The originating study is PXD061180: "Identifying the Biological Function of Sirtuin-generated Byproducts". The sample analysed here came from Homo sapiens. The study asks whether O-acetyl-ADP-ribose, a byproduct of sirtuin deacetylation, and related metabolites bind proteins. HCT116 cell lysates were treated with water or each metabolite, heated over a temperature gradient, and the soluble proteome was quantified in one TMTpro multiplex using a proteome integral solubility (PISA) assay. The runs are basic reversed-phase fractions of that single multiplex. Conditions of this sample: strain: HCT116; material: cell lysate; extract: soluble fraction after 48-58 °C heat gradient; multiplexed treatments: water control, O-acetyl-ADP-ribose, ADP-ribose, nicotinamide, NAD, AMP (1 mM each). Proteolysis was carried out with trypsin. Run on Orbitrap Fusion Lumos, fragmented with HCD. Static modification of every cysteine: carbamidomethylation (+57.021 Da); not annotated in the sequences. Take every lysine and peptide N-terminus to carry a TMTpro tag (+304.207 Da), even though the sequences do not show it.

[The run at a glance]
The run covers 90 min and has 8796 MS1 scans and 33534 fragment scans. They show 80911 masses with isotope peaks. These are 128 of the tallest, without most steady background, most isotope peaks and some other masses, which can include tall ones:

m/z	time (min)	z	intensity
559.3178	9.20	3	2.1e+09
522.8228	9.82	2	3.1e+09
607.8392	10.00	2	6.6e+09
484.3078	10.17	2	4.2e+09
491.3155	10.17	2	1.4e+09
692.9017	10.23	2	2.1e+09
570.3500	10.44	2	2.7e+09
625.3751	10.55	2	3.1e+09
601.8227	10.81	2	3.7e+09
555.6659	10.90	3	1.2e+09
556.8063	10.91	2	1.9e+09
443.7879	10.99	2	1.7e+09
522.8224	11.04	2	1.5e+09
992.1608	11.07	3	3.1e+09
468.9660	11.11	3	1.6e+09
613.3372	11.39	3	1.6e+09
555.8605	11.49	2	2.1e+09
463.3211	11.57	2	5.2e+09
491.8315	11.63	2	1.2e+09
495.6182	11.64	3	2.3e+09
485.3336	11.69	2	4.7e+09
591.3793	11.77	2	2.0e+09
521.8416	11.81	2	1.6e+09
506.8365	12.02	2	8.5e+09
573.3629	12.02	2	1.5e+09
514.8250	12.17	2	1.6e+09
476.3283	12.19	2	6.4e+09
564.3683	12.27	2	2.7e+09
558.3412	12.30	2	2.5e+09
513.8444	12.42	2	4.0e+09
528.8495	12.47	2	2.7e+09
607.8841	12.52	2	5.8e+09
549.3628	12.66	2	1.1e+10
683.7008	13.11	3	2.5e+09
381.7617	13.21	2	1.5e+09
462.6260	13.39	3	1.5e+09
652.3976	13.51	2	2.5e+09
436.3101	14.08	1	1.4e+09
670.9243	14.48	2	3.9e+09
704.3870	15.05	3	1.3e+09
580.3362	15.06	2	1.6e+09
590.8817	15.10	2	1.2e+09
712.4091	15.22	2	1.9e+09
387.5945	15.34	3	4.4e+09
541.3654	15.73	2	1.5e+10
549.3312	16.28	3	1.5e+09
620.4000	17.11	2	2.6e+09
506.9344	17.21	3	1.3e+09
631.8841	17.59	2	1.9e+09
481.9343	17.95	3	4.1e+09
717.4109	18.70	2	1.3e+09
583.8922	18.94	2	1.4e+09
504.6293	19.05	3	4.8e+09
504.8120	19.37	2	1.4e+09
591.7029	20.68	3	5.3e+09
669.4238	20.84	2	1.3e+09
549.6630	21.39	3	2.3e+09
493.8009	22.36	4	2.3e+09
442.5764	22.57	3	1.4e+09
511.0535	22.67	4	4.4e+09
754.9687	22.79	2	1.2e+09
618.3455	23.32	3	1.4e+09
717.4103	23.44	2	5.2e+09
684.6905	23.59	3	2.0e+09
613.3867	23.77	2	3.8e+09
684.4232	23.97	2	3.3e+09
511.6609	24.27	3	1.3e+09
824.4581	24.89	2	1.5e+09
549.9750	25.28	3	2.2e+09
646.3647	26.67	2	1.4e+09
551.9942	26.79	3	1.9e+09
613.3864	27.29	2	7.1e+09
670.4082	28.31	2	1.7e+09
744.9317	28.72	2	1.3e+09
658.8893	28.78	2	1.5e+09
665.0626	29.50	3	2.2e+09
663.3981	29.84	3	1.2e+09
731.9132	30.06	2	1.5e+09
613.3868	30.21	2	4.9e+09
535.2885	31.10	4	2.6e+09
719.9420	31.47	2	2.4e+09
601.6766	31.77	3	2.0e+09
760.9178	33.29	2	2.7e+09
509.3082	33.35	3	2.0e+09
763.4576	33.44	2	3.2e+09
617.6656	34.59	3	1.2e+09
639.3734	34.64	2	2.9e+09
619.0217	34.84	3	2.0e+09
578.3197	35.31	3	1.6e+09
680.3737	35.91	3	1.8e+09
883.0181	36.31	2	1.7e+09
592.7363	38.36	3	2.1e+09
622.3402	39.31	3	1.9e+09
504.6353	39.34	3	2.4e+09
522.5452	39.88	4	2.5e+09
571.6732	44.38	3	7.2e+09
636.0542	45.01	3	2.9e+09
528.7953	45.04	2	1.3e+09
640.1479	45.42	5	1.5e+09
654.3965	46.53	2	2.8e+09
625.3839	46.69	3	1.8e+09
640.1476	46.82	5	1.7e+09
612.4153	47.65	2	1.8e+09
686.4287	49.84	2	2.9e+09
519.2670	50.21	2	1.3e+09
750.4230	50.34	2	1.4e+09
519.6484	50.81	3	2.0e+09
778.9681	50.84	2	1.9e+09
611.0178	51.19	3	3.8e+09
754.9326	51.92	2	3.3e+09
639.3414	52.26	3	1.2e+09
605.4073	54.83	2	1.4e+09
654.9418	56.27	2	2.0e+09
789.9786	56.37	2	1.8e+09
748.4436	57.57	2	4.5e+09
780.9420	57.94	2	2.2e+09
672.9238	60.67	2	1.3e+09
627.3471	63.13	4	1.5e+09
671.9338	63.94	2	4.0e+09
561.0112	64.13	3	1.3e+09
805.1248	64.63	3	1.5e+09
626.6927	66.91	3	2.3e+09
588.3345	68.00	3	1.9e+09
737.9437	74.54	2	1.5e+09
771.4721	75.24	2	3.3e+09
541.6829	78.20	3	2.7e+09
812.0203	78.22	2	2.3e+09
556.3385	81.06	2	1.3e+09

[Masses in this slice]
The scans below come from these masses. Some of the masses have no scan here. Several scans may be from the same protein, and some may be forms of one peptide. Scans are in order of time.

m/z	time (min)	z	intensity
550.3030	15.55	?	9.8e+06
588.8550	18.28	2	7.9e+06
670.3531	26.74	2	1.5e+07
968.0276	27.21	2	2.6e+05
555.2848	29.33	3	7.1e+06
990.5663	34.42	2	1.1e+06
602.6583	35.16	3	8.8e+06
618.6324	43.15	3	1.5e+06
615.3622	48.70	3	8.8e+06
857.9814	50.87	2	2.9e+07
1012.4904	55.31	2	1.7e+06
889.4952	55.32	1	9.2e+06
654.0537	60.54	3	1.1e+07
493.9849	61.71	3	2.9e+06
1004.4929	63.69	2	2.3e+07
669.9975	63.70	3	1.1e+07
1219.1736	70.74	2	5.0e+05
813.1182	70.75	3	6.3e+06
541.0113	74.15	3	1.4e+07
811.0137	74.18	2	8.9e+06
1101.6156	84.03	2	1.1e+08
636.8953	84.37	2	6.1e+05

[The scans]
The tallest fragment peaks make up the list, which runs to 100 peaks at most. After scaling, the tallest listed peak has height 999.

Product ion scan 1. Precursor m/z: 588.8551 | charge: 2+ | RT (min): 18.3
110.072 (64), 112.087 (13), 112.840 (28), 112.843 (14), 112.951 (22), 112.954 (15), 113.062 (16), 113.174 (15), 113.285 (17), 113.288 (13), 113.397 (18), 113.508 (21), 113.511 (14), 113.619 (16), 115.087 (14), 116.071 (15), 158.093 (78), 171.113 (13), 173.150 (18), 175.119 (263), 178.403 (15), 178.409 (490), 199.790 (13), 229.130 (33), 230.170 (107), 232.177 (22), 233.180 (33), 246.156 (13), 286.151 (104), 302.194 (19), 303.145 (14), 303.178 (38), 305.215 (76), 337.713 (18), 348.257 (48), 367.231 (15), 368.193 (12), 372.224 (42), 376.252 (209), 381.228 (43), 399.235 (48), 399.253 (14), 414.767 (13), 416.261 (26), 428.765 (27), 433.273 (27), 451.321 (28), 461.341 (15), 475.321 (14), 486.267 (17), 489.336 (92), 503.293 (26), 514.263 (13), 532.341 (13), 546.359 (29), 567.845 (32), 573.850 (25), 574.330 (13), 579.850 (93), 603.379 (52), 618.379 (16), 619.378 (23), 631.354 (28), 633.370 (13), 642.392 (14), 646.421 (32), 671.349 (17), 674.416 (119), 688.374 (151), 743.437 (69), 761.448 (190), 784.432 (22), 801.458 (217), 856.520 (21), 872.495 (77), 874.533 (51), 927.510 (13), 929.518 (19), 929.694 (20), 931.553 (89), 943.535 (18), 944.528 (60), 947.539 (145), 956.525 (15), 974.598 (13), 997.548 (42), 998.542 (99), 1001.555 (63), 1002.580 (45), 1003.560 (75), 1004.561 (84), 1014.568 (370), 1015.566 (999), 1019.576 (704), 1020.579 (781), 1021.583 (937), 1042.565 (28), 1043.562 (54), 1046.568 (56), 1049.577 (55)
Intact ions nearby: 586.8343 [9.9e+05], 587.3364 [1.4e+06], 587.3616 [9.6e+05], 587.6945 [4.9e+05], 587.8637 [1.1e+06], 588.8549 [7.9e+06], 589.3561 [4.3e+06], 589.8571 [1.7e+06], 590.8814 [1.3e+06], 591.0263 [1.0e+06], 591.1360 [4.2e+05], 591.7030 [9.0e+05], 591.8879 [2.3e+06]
Ions assigned: y1 +R 175.119 | y2 +A 246.156 | y3 +G 303.178 | y4 +L 416.261 | y5 +S 503.293 | y6 +A 574.330 | y7 +G 631.354 | y8 +G 688.374 | y9 +L 801.458 | b1 +A 376.252 | b2 +L 489.336 | b3 +G 546.359 | b4 +G 603.379 | b5 +A 674.416 | b6 +S 761.448 | b7 +L 874.533 | b8 +G 931.553 | y1-NH3 158.093 | y2-NH3 229.130 | y3-NH3 286.151 | y4-NH3 399.235 | y5-NH3 486.267 | y8-NH3 671.349 | y9-NH3 784.432 | b6-H2O 743.437 | b7-H2O 856.520 | a1 348.257 | a2 461.341 | a5 646.421 | prec-H2O^2+ 579.850 | immonium R-NH3 112.087 | cleaved tag 305.215
Peptide: ALGGASLGAR
Confidence: 99%

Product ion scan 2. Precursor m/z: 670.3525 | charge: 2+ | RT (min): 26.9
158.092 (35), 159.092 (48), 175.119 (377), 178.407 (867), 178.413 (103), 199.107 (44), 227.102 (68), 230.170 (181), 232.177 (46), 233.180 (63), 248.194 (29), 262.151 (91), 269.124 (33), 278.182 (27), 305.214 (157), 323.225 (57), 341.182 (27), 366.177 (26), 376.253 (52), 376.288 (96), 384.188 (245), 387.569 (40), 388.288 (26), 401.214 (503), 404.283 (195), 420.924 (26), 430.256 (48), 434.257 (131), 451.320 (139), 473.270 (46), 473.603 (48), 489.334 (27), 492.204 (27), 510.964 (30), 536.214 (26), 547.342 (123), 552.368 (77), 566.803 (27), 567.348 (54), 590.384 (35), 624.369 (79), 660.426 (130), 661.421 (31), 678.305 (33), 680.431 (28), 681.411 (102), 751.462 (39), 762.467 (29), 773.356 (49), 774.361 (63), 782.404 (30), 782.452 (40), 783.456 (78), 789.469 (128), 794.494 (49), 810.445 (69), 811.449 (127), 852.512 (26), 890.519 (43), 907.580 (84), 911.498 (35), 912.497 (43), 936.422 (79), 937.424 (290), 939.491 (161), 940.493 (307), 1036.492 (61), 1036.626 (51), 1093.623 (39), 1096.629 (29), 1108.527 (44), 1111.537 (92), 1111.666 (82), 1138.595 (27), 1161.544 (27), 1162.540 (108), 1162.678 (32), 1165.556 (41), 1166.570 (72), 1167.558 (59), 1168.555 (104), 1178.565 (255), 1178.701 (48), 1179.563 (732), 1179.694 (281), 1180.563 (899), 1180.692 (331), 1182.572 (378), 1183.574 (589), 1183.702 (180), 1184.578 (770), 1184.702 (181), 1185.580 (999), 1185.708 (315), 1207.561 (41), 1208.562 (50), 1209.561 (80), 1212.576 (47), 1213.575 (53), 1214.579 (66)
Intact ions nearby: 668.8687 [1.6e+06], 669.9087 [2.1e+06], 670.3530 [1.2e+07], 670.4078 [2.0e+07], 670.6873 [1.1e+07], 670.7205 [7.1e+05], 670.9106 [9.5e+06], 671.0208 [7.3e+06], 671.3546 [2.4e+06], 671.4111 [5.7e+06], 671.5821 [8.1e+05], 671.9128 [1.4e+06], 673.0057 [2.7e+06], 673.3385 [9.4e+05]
Ions assigned: y1 +R 175.119 | y3 +PE 401.214 | y6 +GWE 773.356 | y7 +Y 936.422 | b1 +V 404.283 | b2 +Y 567.348 | b3 +G 624.369 | b4 +W 810.445 | b5 +E 939.491 | y1-NH3 158.092 | y3-NH3 384.188 | a1 376.288 | a4 782.452 | a5 911.498 | immonium W 159.092 | cleaved tag 305.214
Peptide: VYGWEPER
Confidence: 90%

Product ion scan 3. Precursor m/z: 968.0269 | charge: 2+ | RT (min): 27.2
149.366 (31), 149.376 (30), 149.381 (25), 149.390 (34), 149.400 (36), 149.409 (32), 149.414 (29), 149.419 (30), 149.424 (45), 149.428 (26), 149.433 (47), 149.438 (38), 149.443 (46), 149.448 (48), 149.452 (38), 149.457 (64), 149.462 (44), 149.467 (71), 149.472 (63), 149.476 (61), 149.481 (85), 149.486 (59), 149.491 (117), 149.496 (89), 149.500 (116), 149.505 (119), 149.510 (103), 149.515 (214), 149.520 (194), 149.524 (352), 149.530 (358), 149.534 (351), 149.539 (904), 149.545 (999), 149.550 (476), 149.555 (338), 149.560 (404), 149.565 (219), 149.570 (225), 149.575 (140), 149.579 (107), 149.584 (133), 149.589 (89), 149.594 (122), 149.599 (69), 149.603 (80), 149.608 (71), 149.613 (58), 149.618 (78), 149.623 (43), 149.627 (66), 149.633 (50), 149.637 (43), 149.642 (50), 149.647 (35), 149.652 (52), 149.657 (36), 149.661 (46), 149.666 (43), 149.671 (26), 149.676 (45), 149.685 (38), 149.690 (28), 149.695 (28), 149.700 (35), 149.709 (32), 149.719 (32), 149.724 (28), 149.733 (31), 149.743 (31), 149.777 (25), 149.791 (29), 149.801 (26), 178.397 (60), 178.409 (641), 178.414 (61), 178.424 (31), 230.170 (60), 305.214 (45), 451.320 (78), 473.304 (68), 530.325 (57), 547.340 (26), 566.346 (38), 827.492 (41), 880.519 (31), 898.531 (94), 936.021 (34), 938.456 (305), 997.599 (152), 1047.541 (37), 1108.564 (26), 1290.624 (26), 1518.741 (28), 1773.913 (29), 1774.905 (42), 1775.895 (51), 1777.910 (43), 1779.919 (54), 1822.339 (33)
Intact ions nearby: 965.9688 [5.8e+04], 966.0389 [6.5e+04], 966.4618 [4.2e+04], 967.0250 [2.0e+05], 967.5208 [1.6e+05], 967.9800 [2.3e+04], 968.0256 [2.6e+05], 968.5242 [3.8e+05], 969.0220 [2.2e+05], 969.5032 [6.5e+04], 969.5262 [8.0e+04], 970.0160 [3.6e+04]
Ions assigned: y1 +K 451.320 | y2 +D 566.346 | y5 +PCD 938.456 | y7 +AV 1108.564 | b2 +PA 473.304 | b3 +G 530.325 | b6 +PVT 827.492 | b7 +A 898.531 | b8 +V 997.599 | b7-H2O 880.519 | cleaved tag 305.214
Peptide: PAGPVTAVPCDDK
Confidence: 55%

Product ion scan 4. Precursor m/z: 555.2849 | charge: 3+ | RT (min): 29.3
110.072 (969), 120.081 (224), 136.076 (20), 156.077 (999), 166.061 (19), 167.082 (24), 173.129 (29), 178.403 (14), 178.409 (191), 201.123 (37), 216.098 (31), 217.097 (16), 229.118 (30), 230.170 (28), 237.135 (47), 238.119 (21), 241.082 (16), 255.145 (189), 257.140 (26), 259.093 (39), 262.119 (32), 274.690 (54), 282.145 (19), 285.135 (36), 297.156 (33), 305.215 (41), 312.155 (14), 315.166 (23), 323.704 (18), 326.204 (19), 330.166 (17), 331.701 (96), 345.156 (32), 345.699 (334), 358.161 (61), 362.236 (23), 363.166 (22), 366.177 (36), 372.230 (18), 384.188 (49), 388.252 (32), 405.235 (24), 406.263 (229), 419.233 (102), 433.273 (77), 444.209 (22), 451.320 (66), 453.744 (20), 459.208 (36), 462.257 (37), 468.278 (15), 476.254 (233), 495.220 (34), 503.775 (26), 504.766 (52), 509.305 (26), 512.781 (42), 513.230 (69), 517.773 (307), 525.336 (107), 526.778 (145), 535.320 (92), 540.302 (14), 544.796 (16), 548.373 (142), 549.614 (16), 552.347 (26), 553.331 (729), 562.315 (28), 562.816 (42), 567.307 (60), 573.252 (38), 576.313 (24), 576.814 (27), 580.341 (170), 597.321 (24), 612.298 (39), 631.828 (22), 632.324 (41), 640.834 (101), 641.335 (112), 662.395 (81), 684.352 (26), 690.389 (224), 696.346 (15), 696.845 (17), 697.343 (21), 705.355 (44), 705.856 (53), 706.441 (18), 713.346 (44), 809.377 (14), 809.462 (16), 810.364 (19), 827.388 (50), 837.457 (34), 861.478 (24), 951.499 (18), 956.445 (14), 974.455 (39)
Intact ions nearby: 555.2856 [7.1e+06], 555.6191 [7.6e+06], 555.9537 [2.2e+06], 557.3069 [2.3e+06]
Ions assigned: y1 +H 156.077 | y2 +V 255.145 | y3 +E 384.188 | y4 +E 513.230 | y5 +V 612.298 | y6 +T 713.346 | y7 +N 827.388 | y8 +F 974.455 | b1 +T 406.263 | b2 +F 553.331 | b3 +H 690.389 | b3^2+ 345.699 | b4 +F 837.457 | b4^2+ 419.233 | b5 +N 951.499 | b5^2+ 476.254 | b6^2+ +T 526.778 | b7^2+ +V 576.313 | b8^2+ +E 640.834 | b9^2+ +E 705.355 | y2-H2O 237.135 | y3-H2O 366.177 | y4-H2O 495.220 | y7-H2O 809.377 | y7-NH3 810.364 | y8-H2O 956.445 | b2-H2O 535.320 | b6-H2O^2+ 517.773 | b7-H2O^2+ 567.307 | b8-H2O^2+ 631.828 | b8-NH3^2+ 632.324 | b9-H2O^2+ 696.346 | b9-NH3^2+ 696.845 | a2 525.336 | a3 662.395 | a4 809.462 | prec-NH3^3+ 549.614 | internal TV-CO 173.129 | internal TV 201.123 | internal NT 216.098 | internal VE 229.118 | internal EE-H2O 241.082 | internal FH-CO 257.140 | internal EE 259.093 | internal FN 262.119 | internal FH 285.135 | internal NTV-H2O 297.156 | internal TVE-H2O 312.155 | internal NTV 315.166 | internal TVE 330.166 | internal FNT-H2O 345.156 | internal VEE 358.161 | internal FNT 363.166 | internal NTVE 444.209 | internal TVEE 459.208 | immonium H 110.072 | immonium F 120.081 | cleaved tag 305.215 | b7^2+ isotope 576.814 | b8^2+ isotope 641.335 | b9-NH3^2+ isotope 697.343 | b9^2+ isotope 705.856
Peptide: TFHFNTVEEVH
Confidence: 99%

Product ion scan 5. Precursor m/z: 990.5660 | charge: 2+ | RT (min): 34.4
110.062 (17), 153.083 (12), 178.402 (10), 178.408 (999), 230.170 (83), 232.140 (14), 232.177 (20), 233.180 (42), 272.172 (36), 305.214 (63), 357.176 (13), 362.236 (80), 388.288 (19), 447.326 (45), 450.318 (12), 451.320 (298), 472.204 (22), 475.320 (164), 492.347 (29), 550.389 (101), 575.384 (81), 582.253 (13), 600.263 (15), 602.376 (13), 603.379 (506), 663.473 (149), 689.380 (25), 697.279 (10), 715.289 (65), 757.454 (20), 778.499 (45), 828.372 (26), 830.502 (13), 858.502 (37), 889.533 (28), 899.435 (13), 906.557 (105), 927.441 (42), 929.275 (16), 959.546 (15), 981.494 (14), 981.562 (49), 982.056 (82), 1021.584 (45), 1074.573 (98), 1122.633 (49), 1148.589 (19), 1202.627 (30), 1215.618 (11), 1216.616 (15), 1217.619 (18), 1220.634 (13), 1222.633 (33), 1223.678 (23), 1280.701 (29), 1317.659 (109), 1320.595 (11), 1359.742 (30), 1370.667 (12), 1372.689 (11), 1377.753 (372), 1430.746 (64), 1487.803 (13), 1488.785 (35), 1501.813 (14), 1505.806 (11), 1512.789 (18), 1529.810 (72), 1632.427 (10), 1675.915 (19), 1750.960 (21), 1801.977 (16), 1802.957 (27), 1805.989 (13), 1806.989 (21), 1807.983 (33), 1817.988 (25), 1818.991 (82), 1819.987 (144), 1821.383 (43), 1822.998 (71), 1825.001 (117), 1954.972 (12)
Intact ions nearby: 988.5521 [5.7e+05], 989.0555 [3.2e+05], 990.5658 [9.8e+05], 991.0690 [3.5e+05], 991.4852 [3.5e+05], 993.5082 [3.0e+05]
Ions assigned: y1 +K 451.320 | y2 +V 550.389 | y3 +L 663.473 | y4 +D 778.499 | y5 +Q 906.557 | y6 +D 1021.584 | y7 +T 1122.633 | y8 +T 1223.678 | y9 +G 1280.701 | y10 +P 1377.753 | y10^2+ 689.380 | y11 +Q 1505.806 | b1 +G 362.236 | b2 +L 475.320 | b3 +Q 603.379 | b5 +PG 757.454 | b6 +T 858.502 | b7 +T 959.546 | b8 +D 1074.573 | b9 +Q 1202.627 | b10 +D 1317.659 | b11 +L 1430.746 | b12 +V 1529.810 | y5-NH3 889.533 | y10-H2O 1359.742 | y11-H2O 1487.803 | y11-NH3 1488.785 | b12-NH3 1512.789 | a2 447.326 | a3 575.384 | a6 830.502 | a12 1501.813 | prec-H2O^2+ 981.562 | prec-NH3^2+ 982.056 | internal QDL 357.176 | internal DQDL 472.204 | internal PGTTDQ 600.263 | cleaved tag 305.214
Peptide: GLQPGTTDQDLVK
Confidence: 99%

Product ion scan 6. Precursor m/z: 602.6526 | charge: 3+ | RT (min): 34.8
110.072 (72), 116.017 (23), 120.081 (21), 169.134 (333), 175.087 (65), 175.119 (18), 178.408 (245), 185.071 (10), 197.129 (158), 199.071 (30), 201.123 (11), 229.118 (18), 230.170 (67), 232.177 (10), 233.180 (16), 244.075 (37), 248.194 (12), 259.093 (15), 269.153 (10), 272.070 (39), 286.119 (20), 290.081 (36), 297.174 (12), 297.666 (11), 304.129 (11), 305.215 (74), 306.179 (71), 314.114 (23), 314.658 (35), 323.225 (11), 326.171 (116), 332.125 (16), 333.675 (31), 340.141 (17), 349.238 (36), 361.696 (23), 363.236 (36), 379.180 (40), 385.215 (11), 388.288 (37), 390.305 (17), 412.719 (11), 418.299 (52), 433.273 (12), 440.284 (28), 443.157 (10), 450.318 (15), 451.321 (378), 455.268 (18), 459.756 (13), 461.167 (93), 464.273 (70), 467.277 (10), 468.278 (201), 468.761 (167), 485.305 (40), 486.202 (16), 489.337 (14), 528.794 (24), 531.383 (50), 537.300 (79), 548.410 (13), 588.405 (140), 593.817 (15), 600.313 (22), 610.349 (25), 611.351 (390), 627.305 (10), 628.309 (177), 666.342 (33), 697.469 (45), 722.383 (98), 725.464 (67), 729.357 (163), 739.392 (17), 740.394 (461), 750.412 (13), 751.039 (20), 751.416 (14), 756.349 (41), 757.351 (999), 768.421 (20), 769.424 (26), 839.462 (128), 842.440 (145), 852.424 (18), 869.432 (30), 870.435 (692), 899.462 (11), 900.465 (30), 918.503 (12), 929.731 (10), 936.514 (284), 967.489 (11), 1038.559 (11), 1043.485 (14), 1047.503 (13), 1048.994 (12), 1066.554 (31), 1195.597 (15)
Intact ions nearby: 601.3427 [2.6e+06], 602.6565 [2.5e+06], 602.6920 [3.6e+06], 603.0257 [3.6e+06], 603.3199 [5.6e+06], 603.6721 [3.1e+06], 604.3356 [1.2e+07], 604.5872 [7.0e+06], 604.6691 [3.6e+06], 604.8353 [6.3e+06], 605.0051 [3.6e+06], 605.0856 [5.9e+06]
Ions assigned: y1 +K 451.321 | y2 +C 611.351 | y2^2+ 306.179 | y3 +E 740.394 | y4 +V 839.462 | y5 +P 936.514 | y5^2+ 468.761 | b1 +Y 468.278 | b2 +C 628.309 | b3 +E 757.351 | b4 +L 870.435 | b5 +P 967.489 | b6 +V 1066.554 | b7 +E 1195.597 | y2-NH3^2+ 297.666 | y3-H2O 722.383 | y3-H2O^2+ 361.696 | y5-H2O 918.503 | y5-H2O^2+ 459.756 | b4-H2O 852.424 | a1 440.284 | a2 600.313 | a3 729.357 | a4 842.440 | a6 1038.559 | internal PV-CO 169.134 | internal PV 197.129 | internal VE-CO 201.123 | internal VE 229.118 | internal CE-H2O 272.070 | internal CE 290.081 | internal PVE 326.171 | internal PVEC 486.202 | cleaved tag 305.215
Peptide: YCELPVECK
Confidence: 99%

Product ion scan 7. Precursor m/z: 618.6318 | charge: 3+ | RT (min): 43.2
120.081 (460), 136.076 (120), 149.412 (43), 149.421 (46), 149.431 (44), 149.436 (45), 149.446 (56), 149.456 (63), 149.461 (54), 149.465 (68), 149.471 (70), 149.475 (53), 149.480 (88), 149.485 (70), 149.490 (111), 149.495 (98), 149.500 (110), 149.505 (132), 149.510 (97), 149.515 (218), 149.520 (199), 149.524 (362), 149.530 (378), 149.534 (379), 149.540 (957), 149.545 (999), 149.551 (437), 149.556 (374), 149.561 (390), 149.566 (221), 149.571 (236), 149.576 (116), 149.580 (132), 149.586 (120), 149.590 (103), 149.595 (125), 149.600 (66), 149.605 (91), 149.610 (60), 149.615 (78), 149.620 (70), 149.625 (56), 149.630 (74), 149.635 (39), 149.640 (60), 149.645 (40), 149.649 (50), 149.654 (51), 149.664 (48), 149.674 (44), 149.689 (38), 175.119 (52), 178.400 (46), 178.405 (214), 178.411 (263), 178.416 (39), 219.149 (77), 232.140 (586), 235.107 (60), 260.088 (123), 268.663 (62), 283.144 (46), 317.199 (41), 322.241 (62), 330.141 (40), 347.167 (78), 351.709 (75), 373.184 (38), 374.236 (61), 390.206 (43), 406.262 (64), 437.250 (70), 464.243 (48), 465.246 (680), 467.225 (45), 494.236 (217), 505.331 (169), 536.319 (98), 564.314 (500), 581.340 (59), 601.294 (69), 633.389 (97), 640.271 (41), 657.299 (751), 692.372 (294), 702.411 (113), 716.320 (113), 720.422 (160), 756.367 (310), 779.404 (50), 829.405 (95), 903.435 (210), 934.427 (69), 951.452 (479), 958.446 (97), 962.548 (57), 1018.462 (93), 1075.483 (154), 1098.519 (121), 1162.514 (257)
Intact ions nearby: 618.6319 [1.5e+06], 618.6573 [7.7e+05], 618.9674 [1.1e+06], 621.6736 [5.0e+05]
Ions assigned: y1 +R 175.119 | y2 +G 232.140 | y3 +D 347.167 | y4 +F 494.236 | y5 +Y 657.299 | y6 +V 756.367 | y7 +F 903.435 | y8 +D 1018.462 | y9 +G 1075.483 | y10 +S 1162.514 | b1 +C 465.246 | b2 +V 564.314 | b3 +Q 692.372 | b4 +S 779.404 | b6 +GD 951.452 | b7 +F 1098.519 | y3-NH3 330.141 | y5-NH3 640.271 | b6-NH3 934.427 | a1 437.250 | a2 536.319 | internal SGD 260.088 | immonium F 120.081 | immonium Y 136.076
Peptide: CVQSGDFVYFDGR
Confidence: 99%

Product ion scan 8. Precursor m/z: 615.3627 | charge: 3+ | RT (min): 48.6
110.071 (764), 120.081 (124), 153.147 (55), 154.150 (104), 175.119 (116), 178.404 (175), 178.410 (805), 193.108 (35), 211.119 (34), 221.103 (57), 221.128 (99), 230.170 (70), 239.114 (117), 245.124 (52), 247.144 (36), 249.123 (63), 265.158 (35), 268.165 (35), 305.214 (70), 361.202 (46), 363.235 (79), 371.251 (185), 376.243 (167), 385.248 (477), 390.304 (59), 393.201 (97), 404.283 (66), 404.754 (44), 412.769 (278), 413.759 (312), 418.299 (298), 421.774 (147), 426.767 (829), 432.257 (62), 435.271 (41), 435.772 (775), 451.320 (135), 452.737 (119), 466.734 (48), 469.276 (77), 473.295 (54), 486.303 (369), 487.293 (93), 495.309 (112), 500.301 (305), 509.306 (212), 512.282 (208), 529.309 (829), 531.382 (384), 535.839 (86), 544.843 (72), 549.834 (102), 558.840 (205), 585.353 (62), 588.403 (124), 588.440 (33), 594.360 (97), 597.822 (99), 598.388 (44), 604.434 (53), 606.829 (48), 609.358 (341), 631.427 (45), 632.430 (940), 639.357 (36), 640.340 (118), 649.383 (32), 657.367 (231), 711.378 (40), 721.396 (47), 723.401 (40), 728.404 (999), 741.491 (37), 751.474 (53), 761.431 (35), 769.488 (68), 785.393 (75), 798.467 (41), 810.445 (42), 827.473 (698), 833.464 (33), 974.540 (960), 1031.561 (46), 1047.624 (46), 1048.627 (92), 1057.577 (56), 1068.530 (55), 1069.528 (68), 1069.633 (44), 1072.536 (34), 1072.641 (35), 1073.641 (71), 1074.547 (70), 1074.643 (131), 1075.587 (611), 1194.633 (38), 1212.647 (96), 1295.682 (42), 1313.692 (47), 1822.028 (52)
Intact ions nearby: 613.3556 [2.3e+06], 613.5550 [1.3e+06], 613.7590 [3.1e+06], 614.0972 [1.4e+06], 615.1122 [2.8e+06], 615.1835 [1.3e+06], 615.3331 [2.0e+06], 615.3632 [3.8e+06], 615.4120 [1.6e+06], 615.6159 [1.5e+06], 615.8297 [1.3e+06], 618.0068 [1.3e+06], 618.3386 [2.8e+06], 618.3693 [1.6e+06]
Ions assigned: y1 +R 175.119 | y4 +GLS 432.257 | y5 +P 529.309 | y5^2+ 265.158 | y6 +Q 657.367 | y7 +A 728.404 | y8 +V 827.473 | y9 +F 974.540 | y10 +T 1075.587 | y11 +H 1212.647 | y11^2+ 606.829 | y12 +T 1313.692 | b1 +L 418.299 | b2 +L 531.382 | b3 +T 632.430 | b4 +H 769.488 | b4^2+ 385.248 | b5^2+ +T 435.772 | b6^2+ +F 509.306 | b7^2+ +V 558.840 | b8^2+ +A 594.360 | y2-NH3 245.124 | y5-NH3 512.282 | y6-H2O 639.357 | y6-NH3 640.340 | y7-NH3 711.378 | y8-NH3 810.445 | y10-H2O 1057.577 | y11-H2O 1194.633 | y11-H2O^2+ 597.822 | y12-H2O 1295.682 | b4-H2O 751.474 | b4-H2O^2+ 376.243 | b5-H2O^2+ 426.767 | b6-H2O^2+ 500.301 | b7-H2O^2+ 549.834 | b8-H2O^2+ 585.353 | b9-H2O^2+ 649.383 | a1 390.304 | a3 604.434 | a4 741.491 | prec-H2O^3+ 609.358 | internal TH-CO 211.119 | internal TH-H2O 221.103 | internal TF-CO 221.128 | internal TH 239.114 | internal FV 247.144 | internal TF 249.123 | internal PGL 268.165 | immonium H 110.071 | immonium F 120.081 | cleaved tag 305.214
Peptide: LLTHTFVAQPGLSR
Confidence: 99%

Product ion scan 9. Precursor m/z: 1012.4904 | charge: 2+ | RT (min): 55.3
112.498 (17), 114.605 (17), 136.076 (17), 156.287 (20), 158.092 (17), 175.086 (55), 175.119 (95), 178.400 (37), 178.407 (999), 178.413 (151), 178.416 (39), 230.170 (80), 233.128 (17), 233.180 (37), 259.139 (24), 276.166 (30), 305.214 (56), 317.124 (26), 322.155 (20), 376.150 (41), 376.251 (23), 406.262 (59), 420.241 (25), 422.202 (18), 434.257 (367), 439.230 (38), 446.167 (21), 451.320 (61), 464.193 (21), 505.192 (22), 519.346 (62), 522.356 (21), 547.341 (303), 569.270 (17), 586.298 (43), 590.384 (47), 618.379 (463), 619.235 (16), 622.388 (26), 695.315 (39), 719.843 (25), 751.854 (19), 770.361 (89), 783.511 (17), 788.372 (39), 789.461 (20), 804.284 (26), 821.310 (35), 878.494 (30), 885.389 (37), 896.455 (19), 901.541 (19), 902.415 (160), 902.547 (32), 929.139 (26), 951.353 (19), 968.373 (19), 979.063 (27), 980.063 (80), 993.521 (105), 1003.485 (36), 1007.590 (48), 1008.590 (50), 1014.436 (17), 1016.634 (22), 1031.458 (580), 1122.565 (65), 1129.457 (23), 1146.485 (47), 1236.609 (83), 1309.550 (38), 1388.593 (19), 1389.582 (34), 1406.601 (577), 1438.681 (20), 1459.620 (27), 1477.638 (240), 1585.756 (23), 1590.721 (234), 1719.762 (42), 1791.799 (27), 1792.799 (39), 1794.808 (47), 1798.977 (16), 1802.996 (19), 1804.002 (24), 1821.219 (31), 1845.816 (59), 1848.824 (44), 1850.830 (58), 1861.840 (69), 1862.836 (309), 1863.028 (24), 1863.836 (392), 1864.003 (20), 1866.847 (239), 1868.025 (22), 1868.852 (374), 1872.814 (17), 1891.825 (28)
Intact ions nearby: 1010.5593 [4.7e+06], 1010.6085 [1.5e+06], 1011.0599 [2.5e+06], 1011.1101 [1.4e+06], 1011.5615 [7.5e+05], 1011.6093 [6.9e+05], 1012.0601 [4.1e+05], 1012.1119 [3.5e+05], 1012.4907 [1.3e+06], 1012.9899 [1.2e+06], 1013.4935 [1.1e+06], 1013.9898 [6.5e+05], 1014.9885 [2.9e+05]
Ions assigned: y1 +R 175.119 | y2 +T 276.166 | y3 +Y 439.230 | y4 +F 586.298 | y5 +W(ox) 788.372 | y6 +N 902.415 | y7 +E 1031.458 | y8 +D 1146.485 | y9 +Y 1309.550 | y10 +P 1406.601 | y11 +A 1477.638 | y12 +L 1590.721 | b1 +E 434.257 | b2 +L 547.341 | b3 +A 618.379 | b5 +PY 878.494 | b6 +D 993.521 | b7 +E 1122.565 | b8 +N 1236.609 | b9 +W(ox) 1438.681 | b10 +F 1585.756 | y1-NH3 158.092 | y2-NH3 259.139 | y3-NH3 422.202 | y4-NH3 569.270 | y5-H2O 770.361 | y6-NH3 885.389 | y7-NH3 1014.436 | y8-NH3 1129.457 | y10-H2O 1388.593 | y10-NH3 1389.582 | y11-H2O 1459.620 | a1 406.262 | a2 519.346 | a3 590.384 | prec-H2O^2+ 1003.485 | internal NW(ox) 317.124 | internal PYD 376.150 | internal ENW(ox) 446.167 | internal NW(ox)F 464.193 | internal PYDE 505.192 | internal PYDEN 619.235 | internal PYDENW(ox) 821.310 | immonium Y 136.076 | cleaved tag 305.214
Peptide: ELAPYDENW(ox)FYTR
Confidence: 90%

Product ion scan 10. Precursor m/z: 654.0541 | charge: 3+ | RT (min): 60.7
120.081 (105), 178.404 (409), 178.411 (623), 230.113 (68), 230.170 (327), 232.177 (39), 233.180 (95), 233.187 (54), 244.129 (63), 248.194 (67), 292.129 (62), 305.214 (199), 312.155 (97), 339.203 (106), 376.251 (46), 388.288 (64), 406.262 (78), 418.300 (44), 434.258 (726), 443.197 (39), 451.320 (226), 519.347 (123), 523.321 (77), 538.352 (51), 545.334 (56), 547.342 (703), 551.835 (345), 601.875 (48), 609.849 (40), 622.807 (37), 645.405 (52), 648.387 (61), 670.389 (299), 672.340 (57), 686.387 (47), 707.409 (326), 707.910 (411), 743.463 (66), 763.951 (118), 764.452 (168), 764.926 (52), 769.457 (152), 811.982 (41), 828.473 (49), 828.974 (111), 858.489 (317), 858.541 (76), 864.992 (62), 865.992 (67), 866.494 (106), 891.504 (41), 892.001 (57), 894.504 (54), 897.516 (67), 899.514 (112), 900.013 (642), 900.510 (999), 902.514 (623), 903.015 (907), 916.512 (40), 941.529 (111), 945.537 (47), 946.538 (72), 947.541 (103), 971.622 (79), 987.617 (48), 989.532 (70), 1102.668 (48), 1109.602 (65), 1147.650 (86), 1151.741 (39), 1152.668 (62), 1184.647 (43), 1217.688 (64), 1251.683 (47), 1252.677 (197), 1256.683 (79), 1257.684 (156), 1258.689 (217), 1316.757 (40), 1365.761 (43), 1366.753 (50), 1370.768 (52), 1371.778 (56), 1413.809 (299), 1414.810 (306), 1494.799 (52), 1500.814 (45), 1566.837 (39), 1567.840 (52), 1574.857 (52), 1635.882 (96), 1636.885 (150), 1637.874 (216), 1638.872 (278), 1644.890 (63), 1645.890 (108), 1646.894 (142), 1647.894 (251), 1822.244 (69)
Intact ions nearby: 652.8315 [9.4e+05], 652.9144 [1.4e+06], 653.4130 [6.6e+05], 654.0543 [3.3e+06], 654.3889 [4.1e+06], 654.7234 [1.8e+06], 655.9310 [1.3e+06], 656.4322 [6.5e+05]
Ions assigned: -
Peptide: unknown

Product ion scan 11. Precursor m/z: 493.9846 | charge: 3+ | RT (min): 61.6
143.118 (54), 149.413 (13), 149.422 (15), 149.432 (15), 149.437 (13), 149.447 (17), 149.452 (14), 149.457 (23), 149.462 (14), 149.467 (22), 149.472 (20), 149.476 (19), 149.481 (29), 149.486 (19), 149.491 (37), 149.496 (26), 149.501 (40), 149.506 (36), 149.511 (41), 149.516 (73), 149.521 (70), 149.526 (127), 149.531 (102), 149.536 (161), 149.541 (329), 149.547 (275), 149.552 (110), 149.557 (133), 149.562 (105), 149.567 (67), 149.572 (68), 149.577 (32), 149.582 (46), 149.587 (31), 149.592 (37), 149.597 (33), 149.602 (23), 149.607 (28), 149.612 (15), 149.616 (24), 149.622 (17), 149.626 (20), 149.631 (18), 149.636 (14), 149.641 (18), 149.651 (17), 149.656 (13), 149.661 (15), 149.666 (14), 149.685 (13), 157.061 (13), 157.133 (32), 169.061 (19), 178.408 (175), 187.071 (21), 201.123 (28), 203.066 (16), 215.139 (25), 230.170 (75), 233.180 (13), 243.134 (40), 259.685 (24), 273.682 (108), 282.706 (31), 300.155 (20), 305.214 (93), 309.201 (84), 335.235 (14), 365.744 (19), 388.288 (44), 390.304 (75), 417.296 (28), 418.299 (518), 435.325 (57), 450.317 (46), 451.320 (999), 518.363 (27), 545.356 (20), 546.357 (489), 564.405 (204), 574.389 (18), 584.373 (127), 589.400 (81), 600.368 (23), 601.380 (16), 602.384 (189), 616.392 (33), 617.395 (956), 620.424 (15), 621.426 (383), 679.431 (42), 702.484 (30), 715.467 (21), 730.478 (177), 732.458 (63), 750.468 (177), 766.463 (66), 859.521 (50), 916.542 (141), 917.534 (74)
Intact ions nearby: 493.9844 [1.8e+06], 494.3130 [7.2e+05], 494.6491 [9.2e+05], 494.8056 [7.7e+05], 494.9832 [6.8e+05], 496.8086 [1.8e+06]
Ions assigned: y1 +K 451.320 | y2 +L 564.405 | y2^2+ 282.706 | y3 +G 621.426 | y4 +E 750.468 | b1 +L 418.299 | b2 +Q 546.357 | b3 +A 617.395 | b4 +L 730.478 | b5 +E 859.521 | b6 +G 916.542 | y4-H2O 732.458 | b3-NH3 600.368 | a1 390.304 | a2 518.363 | a3 589.400 | a4 702.484 | internal EG-H2O 169.061 | internal EG 187.071 | internal LE-CO 215.139 | internal LE 243.134 | internal LEG 300.155 | cleaved tag 305.214
Peptide: LQALEGLK
Confidence: 99%

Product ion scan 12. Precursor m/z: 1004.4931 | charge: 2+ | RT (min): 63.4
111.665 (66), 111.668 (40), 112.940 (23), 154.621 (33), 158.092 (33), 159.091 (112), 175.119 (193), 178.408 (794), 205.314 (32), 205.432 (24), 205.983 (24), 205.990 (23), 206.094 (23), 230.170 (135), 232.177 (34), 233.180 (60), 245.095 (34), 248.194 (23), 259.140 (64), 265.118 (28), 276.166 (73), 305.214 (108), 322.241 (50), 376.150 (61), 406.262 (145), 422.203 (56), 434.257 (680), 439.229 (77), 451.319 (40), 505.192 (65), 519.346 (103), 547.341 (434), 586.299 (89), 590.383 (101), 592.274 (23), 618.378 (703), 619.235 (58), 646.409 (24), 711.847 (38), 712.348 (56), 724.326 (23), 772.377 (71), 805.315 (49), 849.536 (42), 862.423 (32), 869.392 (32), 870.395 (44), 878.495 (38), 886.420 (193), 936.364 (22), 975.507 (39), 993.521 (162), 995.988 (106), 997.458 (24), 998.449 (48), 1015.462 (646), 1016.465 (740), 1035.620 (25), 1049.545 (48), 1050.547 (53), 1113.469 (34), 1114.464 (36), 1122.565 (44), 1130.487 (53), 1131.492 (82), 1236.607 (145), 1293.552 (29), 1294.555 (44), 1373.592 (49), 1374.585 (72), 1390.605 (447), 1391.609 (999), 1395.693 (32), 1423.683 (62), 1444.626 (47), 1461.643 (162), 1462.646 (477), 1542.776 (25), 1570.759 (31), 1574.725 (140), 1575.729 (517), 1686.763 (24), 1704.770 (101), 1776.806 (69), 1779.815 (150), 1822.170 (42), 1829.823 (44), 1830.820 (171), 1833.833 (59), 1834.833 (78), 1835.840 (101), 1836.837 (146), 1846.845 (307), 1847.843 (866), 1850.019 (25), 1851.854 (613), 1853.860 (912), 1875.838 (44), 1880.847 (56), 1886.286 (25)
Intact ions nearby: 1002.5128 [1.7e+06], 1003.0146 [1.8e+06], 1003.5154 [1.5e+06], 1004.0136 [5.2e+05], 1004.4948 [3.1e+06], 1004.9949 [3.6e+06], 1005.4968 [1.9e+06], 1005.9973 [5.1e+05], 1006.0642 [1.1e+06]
Against scan 9, this peptide measures about 15.99 Da lighter. Shared peaks include that scan's b5, b6, b7, b8, y1, y2, y3 and y4. Moved by the same mass: that scan's y5 to 772.377, y6 to 886.420, y7 to 1015.462, y8 to 1130.487, y9 to 1293.552.
Ions assigned: y1 +R 175.119 | y2 +T 276.166 | y3 +Y 439.229 | y4 +F 586.299 | y5 +W 772.377 | y6 +N 886.420 | y7 +E 1015.462 | y8 +D 1130.487 | y9 +Y 1293.552 | y10 +P 1390.605 | y11 +A 1461.643 | y12 +L 1574.725 | b1 +E 434.257 | b2 +L 547.341 | b3 +A 618.378 | b5 +PY 878.495 | b6 +D 993.521 | b7 +E 1122.565 | b8 +N 1236.607 | y1-NH3 158.092 | y2-NH3 259.140 | y3-NH3 422.203 | y6-NH3 869.392 | y7-H2O 997.458 | y8-NH3 1113.469 | y11-NH3 1444.626 | b6-H2O 975.507 | a1 406.262 | a2 519.346 | a3 590.383 | internal PYD 376.150 | internal PYDE 505.192 | internal PYDEN 619.235 | internal PYDENW 805.315 | immonium W 159.091 | cleaved tag 305.214 | y7 isotope 1016.465 | y8-NH3 isotope 1114.464 | y9 isotope 1294.555
Peptide: ELAPYDENWFYTR
Confidence: 99%

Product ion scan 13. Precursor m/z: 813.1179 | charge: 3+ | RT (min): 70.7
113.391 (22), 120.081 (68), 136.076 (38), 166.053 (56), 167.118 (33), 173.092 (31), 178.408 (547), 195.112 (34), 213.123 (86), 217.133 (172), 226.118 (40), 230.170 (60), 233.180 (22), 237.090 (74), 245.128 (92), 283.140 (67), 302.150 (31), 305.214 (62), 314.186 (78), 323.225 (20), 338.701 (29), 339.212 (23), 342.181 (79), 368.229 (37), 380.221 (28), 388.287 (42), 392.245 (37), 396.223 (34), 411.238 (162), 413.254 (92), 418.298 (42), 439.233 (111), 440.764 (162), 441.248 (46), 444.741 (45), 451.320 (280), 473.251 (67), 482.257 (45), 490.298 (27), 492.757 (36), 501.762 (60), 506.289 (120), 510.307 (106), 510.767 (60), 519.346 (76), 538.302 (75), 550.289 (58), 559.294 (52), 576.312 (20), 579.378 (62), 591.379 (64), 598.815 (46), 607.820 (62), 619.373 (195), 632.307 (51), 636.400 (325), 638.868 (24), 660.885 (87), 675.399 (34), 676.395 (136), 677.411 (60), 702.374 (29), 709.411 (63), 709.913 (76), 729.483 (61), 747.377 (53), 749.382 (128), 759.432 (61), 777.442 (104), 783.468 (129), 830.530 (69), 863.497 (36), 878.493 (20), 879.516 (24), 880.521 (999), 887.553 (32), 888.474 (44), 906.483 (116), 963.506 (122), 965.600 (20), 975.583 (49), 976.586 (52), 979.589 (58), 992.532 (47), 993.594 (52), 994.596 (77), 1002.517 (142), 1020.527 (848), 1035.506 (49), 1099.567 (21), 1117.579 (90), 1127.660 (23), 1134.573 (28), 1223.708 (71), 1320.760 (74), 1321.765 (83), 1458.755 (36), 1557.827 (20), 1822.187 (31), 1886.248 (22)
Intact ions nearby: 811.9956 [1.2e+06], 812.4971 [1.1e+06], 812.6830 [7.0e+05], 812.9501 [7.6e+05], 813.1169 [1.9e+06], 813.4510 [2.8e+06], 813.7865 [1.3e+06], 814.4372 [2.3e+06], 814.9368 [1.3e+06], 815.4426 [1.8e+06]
Ions assigned: y1 +K 451.320 | y2 +Q 579.378 | y3 +G 636.400 | y4 +F 783.468 | y5 +P 880.521 | y5^2+ 440.764 | y6 +V 979.589 | y6^2+ 490.298 | y8 +PF 1223.708 | y9 +P 1320.760 | y9^2+ 660.885 | y10^2+ +P 709.411 | b1 +S 392.245 | b2 +N 506.289 | b3 +I 619.373 | b4 +G 676.395 | b5 +T 777.442 | b6 +E 906.483 | b7 +G 963.506 | b8 +G 1020.527 | b9 +P 1117.579 | b12 +PPF 1458.755 | b13 +V 1557.827 | y5-NH3 863.497 | b5-H2O 759.432 | b6-H2O 888.474 | b8-H2O 1002.517 | b9-H2O 1099.567 | a3 591.379 | a6 878.493 | a8 992.532 | internal PP-CO 167.118 | internal PP 195.112 | internal PF-CO 217.133 | internal PF 245.128 | internal PFG 302.150 | internal PPF 342.181 | internal PPPF 439.233 | internal PPFV 441.248 | internal PPPFV 538.302 | immonium F 120.081 | cleaved tag 305.214 | y10^2+ isotope 709.913 | y9 isotope 1321.765
Peptide: SNIGTEGGPPPFVPFGQK
Confidence: 99%

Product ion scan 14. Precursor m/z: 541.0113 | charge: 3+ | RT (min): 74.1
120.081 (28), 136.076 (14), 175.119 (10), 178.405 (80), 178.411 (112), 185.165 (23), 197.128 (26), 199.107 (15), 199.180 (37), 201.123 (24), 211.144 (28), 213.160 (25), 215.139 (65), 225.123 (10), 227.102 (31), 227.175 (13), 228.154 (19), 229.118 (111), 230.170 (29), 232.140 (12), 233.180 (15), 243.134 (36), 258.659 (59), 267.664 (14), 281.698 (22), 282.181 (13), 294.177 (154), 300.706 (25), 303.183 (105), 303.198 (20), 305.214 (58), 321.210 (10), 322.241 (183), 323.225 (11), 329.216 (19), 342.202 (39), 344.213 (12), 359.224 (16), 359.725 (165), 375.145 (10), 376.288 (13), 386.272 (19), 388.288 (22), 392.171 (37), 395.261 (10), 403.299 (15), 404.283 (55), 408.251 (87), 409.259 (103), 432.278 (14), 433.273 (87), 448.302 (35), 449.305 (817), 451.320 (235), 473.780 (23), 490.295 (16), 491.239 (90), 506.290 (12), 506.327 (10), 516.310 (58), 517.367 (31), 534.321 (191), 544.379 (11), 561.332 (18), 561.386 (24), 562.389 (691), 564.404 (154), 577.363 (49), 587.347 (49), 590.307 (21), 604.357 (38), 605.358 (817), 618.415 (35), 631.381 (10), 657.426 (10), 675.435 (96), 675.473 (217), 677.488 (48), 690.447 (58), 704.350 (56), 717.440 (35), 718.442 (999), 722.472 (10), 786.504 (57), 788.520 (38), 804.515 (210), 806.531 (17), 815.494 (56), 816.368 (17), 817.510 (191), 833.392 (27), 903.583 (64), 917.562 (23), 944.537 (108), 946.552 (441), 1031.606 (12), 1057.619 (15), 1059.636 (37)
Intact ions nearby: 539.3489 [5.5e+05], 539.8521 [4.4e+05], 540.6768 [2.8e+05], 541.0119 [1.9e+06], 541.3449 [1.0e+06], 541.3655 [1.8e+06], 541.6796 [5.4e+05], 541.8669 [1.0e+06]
Ions assigned: y1 +K 451.320 | y2 +L 564.404 | y3 +I 677.488 | y4 +E 806.531 | y5 +P 903.583 | b1 +V 404.283 | b3 +NS 605.358 | b4 +L 718.442 | b5 +P 815.494 | b6 +E 944.537 | b7 +I 1057.619 | y4-H2O 788.520 | b3-H2O 587.347 | a1 376.288 | a3 577.363 | a4 690.447 | cleaved tag 305.214
Peptide: VNSLPEILK
Confidence: 99%

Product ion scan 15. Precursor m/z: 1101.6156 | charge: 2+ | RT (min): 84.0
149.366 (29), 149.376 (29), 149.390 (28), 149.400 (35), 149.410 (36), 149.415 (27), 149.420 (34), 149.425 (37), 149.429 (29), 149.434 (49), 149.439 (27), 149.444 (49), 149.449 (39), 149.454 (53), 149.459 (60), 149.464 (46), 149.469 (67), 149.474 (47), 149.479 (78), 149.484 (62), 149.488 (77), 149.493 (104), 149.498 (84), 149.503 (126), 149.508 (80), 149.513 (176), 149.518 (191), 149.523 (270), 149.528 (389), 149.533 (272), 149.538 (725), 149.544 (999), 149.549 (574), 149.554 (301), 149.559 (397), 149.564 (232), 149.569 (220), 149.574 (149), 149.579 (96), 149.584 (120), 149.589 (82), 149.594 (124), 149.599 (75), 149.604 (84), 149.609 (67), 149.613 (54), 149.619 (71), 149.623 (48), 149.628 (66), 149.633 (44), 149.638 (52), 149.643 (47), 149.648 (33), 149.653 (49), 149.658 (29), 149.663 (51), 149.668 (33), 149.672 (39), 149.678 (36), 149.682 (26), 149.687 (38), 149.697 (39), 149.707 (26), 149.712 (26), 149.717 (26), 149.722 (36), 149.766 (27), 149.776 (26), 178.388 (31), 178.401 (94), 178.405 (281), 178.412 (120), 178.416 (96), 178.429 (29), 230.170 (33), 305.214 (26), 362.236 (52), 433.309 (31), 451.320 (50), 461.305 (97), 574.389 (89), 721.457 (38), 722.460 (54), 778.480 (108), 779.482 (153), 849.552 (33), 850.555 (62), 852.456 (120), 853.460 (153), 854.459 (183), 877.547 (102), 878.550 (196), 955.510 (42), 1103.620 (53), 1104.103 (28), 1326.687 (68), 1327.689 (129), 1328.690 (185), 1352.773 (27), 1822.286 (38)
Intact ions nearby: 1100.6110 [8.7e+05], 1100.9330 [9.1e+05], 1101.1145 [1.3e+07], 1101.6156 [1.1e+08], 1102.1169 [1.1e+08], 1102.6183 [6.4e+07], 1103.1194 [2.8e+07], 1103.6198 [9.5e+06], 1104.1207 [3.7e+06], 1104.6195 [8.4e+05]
Ions assigned: y1 +K 451.320 | y5 852.456 | b1 +G 362.236 | b2 +V 461.305 | b3 +L 574.389 | b4 +F 721.457 | b5 +G 778.480 | b6 +V 877.547 | a2 433.309 | a6 849.552 | cleaved tag 305.214
Peptide: GVLFGVPGAFTPGCSK
Confidence: 55%

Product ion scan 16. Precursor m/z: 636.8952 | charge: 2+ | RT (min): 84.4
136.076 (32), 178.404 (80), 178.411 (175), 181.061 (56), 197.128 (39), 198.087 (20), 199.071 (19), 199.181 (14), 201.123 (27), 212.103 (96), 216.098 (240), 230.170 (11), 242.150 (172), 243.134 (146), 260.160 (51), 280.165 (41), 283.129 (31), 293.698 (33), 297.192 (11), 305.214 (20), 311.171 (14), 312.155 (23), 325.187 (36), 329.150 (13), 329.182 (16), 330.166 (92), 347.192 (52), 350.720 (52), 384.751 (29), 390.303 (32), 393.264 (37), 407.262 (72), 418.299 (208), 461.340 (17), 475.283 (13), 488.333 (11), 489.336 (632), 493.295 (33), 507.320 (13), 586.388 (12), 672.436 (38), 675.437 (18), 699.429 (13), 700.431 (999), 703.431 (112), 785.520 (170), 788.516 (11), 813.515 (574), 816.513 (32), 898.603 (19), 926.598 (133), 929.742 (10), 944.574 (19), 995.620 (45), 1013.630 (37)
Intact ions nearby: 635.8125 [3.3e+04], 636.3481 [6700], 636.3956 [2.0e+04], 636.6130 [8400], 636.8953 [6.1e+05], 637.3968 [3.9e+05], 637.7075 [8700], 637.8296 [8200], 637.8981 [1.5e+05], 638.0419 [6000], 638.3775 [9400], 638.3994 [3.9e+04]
Ions assigned: y2 +QL 260.160 | y3 +S 347.192 | b1 +L 418.299 | b2 +A 489.336 | b3 +P 586.388 | b4 +N 700.431 | b5 +I 813.515 | b6 +I 926.598 | b7 +S 1013.630 | y2-H2O 242.150 | y2-NH3 243.134 | y3-H2O 329.182 | y3-NH3 330.166 | b7-H2O 995.620 | a1 390.303 | a2 461.340 | a4 672.436 | a5 785.520 | a6 898.603 | internal SQ-H2O 198.087 | internal IS 201.123 | internal PN 212.103 | internal SQ 216.098 | internal PNI 325.187 | cleaved tag 305.214
Peptide: LAPNIISQL
Confidence: 99%

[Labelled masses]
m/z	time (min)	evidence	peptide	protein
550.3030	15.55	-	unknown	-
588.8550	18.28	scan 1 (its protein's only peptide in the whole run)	ALGGASLGAR	NAGK (rests on one peptide)
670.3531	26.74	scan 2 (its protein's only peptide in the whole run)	VYGWEPER	KATNB1 (rests on one peptide)
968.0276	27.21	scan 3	PAGPVTAVPCDDK (uncertain)	TDRD3, if the peptide is right
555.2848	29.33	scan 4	TFHFNTVEEVH	SERPINB1
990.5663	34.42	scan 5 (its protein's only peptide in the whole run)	GLQPGTTDQDLVK	RBMS2 (rests on one peptide)
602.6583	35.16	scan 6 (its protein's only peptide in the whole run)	YCELPVECK	GTF2H2C (or a close relative) (rests on one peptide)
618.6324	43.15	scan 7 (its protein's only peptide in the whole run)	CVQSGDFVYFDGR	ATG14 (rests on one peptide)
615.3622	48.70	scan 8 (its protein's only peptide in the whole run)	LLTHTFVAQPGLSR	MAP4K5 (rests on one peptide)
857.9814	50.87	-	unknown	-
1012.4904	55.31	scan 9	ELAPYDENW(ox)FYTR	RPS19
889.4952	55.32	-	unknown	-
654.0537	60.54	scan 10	unknown	-
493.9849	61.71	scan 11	LQALEGLK	RPS19
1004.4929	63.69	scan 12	ELAPYDENWFYTR	RPS19
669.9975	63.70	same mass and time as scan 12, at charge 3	ELAPYDENWFYTR	RPS19
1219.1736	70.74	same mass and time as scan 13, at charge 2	SNIGTEGGPPPFVPFGQK	TDRD3
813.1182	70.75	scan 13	SNIGTEGGPPPFVPFGQK	TDRD3
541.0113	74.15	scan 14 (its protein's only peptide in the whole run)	VNSLPEILK	SACS (rests on one peptide)
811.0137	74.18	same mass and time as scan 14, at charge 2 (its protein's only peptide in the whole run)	VNSLPEILK	SACS (rests on one peptide)
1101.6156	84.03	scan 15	GVLFGVPGAFTPGCSK (uncertain)	PRDX5, if the peptide is right
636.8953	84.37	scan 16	LAPNIISQL	PRDX5

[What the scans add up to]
- Scans 9, 11 and 12: 2 peptides of Small ribosomal subunit protein eS19 (RPS19, P39019). These scans cover residues 44-56 and 104-111 of its 145 residues.